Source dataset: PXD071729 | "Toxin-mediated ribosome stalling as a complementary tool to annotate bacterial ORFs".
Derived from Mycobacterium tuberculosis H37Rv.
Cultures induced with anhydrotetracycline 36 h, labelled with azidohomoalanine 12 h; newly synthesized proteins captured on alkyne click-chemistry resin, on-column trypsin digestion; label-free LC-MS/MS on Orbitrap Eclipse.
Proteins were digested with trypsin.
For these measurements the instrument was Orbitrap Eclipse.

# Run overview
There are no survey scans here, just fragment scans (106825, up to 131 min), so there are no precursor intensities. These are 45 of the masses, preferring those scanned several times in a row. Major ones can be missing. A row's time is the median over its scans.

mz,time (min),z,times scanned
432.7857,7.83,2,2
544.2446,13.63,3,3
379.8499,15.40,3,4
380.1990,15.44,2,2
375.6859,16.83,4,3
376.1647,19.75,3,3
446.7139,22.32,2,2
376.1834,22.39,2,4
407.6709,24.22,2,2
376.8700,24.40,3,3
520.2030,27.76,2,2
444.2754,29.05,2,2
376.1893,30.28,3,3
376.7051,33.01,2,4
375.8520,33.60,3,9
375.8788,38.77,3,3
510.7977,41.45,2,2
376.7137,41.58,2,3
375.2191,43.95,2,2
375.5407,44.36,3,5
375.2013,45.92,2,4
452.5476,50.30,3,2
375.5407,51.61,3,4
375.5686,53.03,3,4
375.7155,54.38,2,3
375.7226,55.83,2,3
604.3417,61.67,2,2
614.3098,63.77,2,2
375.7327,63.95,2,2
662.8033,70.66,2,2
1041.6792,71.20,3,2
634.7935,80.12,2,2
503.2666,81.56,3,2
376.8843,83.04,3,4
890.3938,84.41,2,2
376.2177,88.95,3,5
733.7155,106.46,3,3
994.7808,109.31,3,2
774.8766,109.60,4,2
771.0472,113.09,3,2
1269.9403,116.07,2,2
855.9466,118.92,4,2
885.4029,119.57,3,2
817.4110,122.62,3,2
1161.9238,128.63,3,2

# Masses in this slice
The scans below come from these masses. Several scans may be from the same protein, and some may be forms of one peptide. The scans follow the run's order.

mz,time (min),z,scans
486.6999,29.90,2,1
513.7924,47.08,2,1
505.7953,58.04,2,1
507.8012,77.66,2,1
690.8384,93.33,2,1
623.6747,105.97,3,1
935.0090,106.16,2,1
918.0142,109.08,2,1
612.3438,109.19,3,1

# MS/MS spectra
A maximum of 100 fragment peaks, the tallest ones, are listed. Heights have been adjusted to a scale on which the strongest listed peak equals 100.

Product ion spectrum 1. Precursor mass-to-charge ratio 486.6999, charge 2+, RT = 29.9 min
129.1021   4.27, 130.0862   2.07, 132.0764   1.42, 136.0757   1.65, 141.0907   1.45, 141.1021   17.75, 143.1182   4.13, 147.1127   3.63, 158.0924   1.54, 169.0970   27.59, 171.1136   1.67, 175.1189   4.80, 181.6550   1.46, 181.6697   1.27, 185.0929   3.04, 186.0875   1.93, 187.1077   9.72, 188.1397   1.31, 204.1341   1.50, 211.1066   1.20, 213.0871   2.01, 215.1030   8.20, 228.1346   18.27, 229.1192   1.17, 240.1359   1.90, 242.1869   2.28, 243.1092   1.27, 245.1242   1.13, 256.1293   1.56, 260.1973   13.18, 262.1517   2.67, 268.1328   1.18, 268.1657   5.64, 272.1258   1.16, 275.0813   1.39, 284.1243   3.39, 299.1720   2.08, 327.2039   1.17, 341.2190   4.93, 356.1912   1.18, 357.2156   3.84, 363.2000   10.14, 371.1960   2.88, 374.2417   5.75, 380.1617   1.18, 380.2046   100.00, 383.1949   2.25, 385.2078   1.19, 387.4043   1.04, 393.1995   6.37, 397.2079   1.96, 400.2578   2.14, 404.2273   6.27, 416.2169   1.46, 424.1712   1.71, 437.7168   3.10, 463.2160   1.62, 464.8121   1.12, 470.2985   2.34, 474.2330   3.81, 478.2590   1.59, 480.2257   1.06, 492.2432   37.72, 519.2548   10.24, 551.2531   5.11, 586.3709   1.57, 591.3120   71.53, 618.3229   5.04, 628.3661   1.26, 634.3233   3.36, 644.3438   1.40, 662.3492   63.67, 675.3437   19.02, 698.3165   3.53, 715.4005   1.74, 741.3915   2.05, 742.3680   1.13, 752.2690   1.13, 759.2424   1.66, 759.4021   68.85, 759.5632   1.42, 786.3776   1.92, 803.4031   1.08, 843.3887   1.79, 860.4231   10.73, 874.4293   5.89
What each peak is:
y1 +K: 147.1127
y5: 551.2531
y6 +F: 698.3165
b2 +NC[Carbamidomethyl]: 275.0813
y1-H2O: 129.1021
y1-NH3: 130.0862
y4-CH4SO: 416.2169
y6-CH4SO: 634.3233
Proposed peptide: NC[Carbamidomethyl]FADM[Oxidation]AK - fairly high
Probable second peptide in the scan: VDPAVETSR/2 at m/z 487.25, with y1 175.1189, b2 215.1030, y2 262.1517, y3 363.2000, b4 383.1949, y4 492.2432, y5 591.3120, y6 662.3492, y7 759.4021, y8 874.4293

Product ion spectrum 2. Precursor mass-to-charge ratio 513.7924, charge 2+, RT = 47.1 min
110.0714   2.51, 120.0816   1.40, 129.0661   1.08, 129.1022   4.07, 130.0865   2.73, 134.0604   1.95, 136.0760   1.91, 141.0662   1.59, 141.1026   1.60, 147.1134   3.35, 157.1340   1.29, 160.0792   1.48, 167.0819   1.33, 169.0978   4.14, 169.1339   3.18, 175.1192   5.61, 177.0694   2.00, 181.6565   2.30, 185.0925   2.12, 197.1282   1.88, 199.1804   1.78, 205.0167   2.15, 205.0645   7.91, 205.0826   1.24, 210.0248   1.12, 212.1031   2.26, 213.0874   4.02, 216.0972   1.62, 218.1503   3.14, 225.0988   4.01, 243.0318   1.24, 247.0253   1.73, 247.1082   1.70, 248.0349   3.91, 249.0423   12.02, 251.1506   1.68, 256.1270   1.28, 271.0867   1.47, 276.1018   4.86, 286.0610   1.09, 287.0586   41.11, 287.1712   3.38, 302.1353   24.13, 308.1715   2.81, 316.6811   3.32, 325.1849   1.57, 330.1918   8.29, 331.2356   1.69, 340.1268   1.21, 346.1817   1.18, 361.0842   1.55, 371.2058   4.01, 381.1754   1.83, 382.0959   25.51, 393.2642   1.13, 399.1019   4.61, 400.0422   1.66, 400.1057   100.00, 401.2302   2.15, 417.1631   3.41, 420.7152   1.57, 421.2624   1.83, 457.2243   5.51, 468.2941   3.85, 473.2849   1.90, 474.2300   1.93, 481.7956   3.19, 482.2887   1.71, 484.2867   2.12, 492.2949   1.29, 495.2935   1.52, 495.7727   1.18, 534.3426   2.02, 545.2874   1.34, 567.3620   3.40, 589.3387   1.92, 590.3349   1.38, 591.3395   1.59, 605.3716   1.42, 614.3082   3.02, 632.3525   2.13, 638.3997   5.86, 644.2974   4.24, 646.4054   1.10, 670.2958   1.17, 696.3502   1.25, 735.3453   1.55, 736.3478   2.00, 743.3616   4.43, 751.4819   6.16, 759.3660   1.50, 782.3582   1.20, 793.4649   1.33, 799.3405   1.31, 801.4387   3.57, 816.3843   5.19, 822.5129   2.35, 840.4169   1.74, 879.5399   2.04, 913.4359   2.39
What each peak is:
y1 +K: 147.1134
y2 +A: 218.1503
y3 +I: 331.2356
y4 +H: 468.2941
y5 +V: 567.3620
y6 +A: 638.3997
y7 +L: 751.4819
y8 +A: 822.5129
y9 +G: 879.5399
b2 +M[Oxidation]G: 205.0645
b3 +A: 276.1018
b7: 696.3502
y1-H2O: 129.1022
y1-NH3: 130.0865
b2-CH4SO: 141.0662
b3-CH4SO: 212.1031
b4-CH4SO: 325.1849
b6-CH4SO: 495.2935
b7-CH4SO: 632.3525
a2: 177.0694
prec-CH4SO++: 481.7956
H immonium: 110.0714
Proposed peptide: M[Oxidation]GALAVHIAK - fairly high

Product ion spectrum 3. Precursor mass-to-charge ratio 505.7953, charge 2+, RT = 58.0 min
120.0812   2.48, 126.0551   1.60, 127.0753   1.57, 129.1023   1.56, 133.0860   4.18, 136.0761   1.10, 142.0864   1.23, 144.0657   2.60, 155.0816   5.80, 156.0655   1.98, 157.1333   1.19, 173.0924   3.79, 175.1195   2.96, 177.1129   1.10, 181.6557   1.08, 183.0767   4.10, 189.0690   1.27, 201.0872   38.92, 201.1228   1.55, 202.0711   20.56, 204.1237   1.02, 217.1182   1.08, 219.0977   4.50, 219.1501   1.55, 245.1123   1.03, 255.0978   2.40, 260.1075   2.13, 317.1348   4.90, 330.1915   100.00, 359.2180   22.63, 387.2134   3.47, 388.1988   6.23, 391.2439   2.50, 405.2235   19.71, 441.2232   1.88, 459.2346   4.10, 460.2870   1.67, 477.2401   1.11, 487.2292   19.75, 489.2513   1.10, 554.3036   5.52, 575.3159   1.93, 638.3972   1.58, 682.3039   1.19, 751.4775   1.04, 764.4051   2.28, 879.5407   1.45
What each peak is:
y6: 638.3972
y7 +L: 751.4775
y9 +GA: 879.5407
b2 +MG: 189.0690
b3 +A: 260.1075
y1-H2O: 129.1023
y2-NH3: 201.1228
Proposed peptide: MGALAVHIAK - low / MGALALHVAK - low

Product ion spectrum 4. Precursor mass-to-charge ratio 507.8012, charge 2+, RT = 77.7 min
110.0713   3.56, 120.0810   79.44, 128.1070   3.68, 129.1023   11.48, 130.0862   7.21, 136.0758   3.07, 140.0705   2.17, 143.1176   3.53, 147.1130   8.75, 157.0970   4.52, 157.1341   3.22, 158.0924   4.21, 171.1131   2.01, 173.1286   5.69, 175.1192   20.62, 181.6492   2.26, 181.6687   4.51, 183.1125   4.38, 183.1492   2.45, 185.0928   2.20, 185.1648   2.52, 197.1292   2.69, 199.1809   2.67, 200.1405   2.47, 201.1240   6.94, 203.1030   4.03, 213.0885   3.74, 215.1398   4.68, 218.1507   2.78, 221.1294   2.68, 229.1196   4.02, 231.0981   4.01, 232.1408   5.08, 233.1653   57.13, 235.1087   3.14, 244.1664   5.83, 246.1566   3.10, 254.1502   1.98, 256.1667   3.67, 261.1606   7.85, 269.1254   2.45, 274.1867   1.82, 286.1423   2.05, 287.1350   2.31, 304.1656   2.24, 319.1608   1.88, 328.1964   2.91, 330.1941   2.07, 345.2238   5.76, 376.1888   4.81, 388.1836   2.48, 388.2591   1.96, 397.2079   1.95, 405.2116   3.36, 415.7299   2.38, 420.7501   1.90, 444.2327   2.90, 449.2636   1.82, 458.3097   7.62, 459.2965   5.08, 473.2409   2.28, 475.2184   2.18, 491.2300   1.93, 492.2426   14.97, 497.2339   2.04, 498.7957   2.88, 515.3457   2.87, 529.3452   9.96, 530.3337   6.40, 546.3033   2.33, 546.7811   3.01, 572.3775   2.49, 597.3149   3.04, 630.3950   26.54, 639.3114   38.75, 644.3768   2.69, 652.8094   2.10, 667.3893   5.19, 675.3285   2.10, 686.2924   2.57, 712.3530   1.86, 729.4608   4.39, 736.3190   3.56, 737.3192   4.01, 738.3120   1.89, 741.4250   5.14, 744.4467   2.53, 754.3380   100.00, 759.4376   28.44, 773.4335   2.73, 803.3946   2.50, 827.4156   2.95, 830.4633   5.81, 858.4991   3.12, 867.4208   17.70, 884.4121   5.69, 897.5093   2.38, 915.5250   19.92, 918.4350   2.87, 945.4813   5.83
What each peak is:
y1 +R: 175.1192
y2 +G: 232.1408
y3 +L: 345.2238
y4 +L: 458.3097
y5 +A: 529.3452
y6 +T: 630.3950
y7 +E: 759.4376
y8 +V: 858.4991
y9 +G: 915.5250
b2 +VG: 157.0970
b3 +V: 256.1667
y1-NH3: 158.0924
y3-NH3: 328.1964
y7-H2O: 741.4250
y8-H2O++: 420.7501
y9-H2O: 897.5093
y9-H2O++: 449.2636
a2: 129.1023
prec-H2O++: 498.7957
int. GVE: 286.1423
Proposed peptide: VGVETALLGR - high
Probable second peptide in the scan: FLDFSTER/2 at m/z 507.75, with b2 261.1606, b3 376.1888, y3 405.2116, y4 492.2426, y5 639.3114, y6 754.3380, y7 867.4208

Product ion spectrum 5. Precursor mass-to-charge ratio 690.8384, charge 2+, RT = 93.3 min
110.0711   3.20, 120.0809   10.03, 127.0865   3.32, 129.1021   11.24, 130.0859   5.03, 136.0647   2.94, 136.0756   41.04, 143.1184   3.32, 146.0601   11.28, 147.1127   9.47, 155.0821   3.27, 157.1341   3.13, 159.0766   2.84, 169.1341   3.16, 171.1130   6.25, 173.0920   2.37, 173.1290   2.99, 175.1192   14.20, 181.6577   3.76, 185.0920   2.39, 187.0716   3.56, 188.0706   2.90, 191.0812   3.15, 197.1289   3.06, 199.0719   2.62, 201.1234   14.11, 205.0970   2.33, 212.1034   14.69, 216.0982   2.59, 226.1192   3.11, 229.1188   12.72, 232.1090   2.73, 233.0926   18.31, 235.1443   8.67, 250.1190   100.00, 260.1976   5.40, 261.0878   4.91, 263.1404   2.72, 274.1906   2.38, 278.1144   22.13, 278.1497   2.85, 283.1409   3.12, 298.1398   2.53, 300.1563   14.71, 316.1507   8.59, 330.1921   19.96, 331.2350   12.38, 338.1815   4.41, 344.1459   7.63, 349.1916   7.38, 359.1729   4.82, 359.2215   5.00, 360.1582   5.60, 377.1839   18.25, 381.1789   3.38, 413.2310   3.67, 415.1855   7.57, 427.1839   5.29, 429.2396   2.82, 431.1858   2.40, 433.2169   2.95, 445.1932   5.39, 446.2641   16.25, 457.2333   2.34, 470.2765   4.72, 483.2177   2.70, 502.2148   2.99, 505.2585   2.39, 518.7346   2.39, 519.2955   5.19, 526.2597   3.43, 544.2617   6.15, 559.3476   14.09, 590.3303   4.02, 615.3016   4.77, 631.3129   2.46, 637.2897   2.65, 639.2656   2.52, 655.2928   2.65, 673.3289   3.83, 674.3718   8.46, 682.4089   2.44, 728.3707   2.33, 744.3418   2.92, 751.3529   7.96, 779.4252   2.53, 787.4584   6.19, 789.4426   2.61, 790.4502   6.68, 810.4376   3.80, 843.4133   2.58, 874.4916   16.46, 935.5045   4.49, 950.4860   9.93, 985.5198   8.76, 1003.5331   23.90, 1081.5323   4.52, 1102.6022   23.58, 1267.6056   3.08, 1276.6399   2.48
What each peak is:
y1 +K: 147.1127
y2 +M: 278.1497
y3 +A: 349.1916
y5 +GI: 519.2955
y6 +A: 590.3303
y8 +SL: 790.4502
y9 +C[Carbamidomethyl]: 950.4860
y10 +M: 1081.5323
b2 +LG: 171.1130
b3 +E: 300.1563
y1-H2O: 129.1021
y1-NH3: 130.0859
a2: 143.1184
Proposed peptide: LGEMC[Carbamidomethyl]SLAGIAMK - fairly high
Probable second peptide in the scan: NYVESLDIDALK/2 at m/z 690.36, with y2 260.1976, b2 278.1144, y3 331.2350, b3 377.1839, y4 446.2641, y5 559.3476, y6 674.3718, y7 787.4584, y8 874.4916, y9 1003.5331, y10 1102.6022

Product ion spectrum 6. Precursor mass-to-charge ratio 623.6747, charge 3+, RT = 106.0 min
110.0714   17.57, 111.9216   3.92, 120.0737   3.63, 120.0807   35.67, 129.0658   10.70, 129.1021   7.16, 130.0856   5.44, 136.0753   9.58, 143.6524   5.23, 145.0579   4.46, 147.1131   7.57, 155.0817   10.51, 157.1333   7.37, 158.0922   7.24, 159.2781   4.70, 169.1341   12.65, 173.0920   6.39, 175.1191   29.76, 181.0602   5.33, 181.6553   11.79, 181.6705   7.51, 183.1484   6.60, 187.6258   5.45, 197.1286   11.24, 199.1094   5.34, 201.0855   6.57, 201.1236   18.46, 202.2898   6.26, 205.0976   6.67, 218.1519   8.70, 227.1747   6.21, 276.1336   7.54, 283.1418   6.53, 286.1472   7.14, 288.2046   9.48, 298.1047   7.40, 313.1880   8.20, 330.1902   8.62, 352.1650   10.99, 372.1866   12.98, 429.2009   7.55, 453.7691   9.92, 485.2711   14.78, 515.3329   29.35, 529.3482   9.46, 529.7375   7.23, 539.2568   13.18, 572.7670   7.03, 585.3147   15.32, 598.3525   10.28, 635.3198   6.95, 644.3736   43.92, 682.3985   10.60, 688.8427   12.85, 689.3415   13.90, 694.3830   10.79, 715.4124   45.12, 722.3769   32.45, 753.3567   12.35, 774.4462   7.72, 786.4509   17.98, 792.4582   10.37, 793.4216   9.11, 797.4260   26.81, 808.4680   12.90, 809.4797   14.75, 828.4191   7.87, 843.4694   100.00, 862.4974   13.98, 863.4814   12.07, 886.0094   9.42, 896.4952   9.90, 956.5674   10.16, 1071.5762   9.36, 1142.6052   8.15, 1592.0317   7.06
What each peak is:
y1 +R: 175.1191
y2 +I: 288.2046
y4 +QV: 515.3329
y5 +E: 644.3736
y6 +A: 715.4124
y7 +A: 786.4509
y8 +G: 843.4694
y9 +I: 956.5674
y10 +D: 1071.5762
y11 +A: 1142.6052
b2 +AT: 173.0920
b4 +QA: 372.1866
b5 +L: 485.2711
b6 +L: 598.3525
y1-NH3: 158.0922
b2-H2O: 155.0817
b3-H2O: 283.1418
int. QAL: 313.1880
int. LEAD: 429.2009
Proposed peptide: ATQALLEADIGAAEQVIR - high

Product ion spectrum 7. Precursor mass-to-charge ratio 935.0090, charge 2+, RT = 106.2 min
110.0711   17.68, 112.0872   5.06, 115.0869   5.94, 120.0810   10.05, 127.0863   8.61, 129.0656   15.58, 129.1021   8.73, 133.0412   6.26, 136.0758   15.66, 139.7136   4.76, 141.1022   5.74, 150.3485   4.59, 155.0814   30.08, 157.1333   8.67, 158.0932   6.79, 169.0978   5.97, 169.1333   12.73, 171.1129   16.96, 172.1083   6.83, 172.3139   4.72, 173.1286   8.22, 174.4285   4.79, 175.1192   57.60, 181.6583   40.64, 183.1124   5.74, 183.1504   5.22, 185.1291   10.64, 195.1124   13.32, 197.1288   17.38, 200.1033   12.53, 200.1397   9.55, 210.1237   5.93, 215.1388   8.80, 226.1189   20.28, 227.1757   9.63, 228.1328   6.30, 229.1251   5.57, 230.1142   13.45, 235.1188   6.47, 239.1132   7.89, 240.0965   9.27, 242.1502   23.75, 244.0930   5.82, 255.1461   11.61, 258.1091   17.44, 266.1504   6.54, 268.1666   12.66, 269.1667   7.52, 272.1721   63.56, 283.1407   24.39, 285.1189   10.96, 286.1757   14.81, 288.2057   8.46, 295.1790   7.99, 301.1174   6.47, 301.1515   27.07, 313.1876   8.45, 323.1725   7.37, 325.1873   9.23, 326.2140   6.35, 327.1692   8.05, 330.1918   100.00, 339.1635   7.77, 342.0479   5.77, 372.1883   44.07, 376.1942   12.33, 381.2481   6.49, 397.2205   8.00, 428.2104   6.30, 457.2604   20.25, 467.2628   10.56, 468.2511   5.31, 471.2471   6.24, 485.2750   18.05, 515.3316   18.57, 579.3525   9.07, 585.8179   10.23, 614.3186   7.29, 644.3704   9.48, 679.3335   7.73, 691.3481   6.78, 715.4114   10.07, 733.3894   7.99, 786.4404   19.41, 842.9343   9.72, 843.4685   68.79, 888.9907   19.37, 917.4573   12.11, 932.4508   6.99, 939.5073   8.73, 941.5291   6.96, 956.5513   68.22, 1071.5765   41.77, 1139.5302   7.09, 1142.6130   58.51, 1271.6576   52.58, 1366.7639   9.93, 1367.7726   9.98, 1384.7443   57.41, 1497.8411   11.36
Same neutral mass as scan 6, in a different charge state and at about the same time. Recurring here: scan 6's y4, y5, y6, y7, y8, y9, y10 and y11.
What each peak is:
y1 +R: 175.1192
y2 +I: 288.2057
y4 +QV: 515.3316
y5 +E: 644.3704
y6 +A: 715.4114
y7 +A: 786.4404
y8 +G: 843.4685
y9 +I: 956.5513
y10 +D: 1071.5765
y11 +A: 1142.6130
y12 +E: 1271.6576
y13 +L: 1384.7443
y14 +L: 1497.8411
b3 +ATQ: 301.1515
b4 +A: 372.1883
b5 +L: 485.2750
y1-NH3: 158.0932
b2-H2O: 155.0814
b3-H2O: 283.1407
b5-H2O: 467.2628
b5-NH3: 468.2511
int. GA: 129.0656
int. AL-CO: 157.1333
int. IG: 171.1129
int. QA-CO: 172.1083
int. AL: 185.1291
int. QA: 200.1033
int. QV-CO: 200.1397
int. LL: 227.1757
int. QV: 228.1328
int. TQ: 230.1142
int. EQ-H2O: 240.0965
int. IGA: 242.1502
int. EQ: 258.1091
int. QAL: 313.1876
R-NH3 immonium: 112.0872
Proposed peptide: ATQALLEADIGAAEQVIR - high

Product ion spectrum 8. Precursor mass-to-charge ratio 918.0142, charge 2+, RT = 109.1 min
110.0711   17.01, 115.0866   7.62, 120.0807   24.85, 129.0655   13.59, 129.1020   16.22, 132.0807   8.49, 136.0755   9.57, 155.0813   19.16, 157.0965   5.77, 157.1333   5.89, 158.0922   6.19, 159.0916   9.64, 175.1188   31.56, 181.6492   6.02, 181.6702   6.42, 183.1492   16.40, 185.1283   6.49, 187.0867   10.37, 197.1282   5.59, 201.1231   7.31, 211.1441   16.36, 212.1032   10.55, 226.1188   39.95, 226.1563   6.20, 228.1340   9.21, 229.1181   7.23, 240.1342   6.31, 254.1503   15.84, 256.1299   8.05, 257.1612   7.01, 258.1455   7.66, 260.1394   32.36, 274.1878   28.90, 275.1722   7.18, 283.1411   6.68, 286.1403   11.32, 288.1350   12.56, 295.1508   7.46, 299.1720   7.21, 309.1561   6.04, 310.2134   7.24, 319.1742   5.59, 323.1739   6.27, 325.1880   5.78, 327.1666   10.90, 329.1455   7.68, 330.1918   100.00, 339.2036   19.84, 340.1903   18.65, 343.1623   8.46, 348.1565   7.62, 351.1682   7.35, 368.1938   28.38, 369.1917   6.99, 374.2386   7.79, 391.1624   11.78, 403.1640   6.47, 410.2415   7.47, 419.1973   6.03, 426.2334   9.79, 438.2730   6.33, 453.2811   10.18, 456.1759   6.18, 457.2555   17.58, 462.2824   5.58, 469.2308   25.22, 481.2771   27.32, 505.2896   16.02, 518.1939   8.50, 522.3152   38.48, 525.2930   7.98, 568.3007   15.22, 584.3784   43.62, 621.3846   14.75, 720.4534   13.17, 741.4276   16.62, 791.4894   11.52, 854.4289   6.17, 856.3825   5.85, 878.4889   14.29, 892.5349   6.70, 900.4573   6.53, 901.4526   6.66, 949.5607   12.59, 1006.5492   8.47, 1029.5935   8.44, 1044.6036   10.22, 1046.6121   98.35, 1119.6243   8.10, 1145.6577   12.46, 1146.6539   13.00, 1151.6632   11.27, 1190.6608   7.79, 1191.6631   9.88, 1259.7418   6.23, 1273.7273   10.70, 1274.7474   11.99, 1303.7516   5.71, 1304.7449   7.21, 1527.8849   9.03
What each peak is:
y1 +R: 175.1188
y7: 741.4276
y8 +H: 878.4889
y9 +Q: 1006.5492
y10 +L: 1119.6243
y11 +A: 1190.6608
y12 +L: 1303.7516
b3 +EAF: 348.1565
b4 +A: 419.1973
b11: 1191.6631
y1-NH3: 158.0922
H immonium: 110.0711
F immonium: 120.0807
y12 iso1: 1304.7449
Proposed peptide: EAFALLALQHPVAGELR - fairly high

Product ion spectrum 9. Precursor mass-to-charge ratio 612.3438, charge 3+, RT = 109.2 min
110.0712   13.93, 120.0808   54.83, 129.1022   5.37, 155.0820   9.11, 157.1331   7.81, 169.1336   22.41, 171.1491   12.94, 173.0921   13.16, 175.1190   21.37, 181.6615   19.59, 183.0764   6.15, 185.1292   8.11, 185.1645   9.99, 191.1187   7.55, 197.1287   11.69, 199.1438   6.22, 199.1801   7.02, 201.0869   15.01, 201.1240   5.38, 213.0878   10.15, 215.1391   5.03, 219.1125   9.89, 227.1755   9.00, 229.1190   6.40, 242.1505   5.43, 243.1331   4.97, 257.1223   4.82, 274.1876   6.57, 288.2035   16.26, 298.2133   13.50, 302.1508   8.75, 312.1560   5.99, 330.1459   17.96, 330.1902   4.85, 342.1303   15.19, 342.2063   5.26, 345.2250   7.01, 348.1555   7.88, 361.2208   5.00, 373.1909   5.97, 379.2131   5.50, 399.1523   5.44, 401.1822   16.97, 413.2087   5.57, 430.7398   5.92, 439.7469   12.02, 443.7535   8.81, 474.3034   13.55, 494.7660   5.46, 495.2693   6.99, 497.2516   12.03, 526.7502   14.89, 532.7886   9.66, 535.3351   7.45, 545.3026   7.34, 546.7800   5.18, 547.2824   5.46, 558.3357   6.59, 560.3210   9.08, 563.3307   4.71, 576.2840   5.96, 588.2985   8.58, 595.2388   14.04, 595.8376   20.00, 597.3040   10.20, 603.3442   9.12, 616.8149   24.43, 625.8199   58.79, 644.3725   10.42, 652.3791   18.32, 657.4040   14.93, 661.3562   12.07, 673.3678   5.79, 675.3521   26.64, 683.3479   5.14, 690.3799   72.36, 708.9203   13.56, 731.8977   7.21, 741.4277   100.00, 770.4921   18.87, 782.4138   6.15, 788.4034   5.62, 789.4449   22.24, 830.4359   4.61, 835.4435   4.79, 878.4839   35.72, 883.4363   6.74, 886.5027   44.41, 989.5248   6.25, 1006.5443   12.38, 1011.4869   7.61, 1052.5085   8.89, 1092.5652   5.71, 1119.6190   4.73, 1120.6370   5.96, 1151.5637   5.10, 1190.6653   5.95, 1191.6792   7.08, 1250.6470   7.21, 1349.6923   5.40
Same neutral mass as scan 8, at another charge and at about the same time. The peaks in common include that scan's b3, y1, y7, y8, y9, y10 and y11.
What each peak is:
y1 +R: 175.1190
y2 +L: 288.2035
y5 +AGE: 545.3026
y6 +V: 644.3725
y7 +P: 741.4277
y8 +H: 878.4839
y8++: 439.7469
y9 +Q: 1006.5443
y10 +L: 1119.6190
y10++: 560.3210
y11 +A: 1190.6653
y11++: 595.8376
y12++ +L: 652.3791
y13++ +L: 708.9203
b2 +EA: 201.0869
b3 +F: 348.1555
y8-H2O++: 430.7398
y9-NH3: 989.5248
y9-H2O++: 494.7660
b2-H2O: 183.0764
b3-H2O: 330.1459
b4-H2O: 401.1822
a2: 173.0921
int. ALL: 298.2133
H immonium: 110.0712
F immonium: 120.0808
Proposed peptide: EAFALLALQHPVAGELR - high
Probable second peptide in the scan: VVAFTHHSNVTGVLTPVSELVSR/4 at m/z 613.09, with b2 199.1438, y3 361.2208, y4 474.3034, y5 603.3442, y6 690.3799, y7 789.4449, y8 886.5027, b10 1092.5652, b13 1349.6923

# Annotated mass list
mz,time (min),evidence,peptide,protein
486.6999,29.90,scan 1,NC[Carbamidomethyl]FADM[Oxidation]AK,phoU1
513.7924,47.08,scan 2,M[Oxidation]GALAVHIAK,phoU1
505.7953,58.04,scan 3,MGALAVHIAK (only a guess),"phoU1, if the peptide is right"
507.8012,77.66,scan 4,VGVETALLGR,phoU1
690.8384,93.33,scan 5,LGEMC[Carbamidomethyl]SLAGIAMK,phoU1
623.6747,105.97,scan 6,ATQALLEADIGAAEQVIR,phoU1
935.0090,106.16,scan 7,ATQALLEADIGAAEQVIR,phoU1
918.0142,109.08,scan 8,EAFALLALQHPVAGELR,phoU1
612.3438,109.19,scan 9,EAFALLALQHPVAGELR,phoU1

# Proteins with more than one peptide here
- Scans 1, 2, 4, 5, 6, 7, 8 and 9: 6 peptides of Phosphate-specific transport system accessory protein PhoU homolog 1 (phoU1, P9WI97). These scans cover residues 16-28, 30-47, 62-78, 93-102, 119-126 and 179-188 of its 221 residues. Scan 3 may belong here too.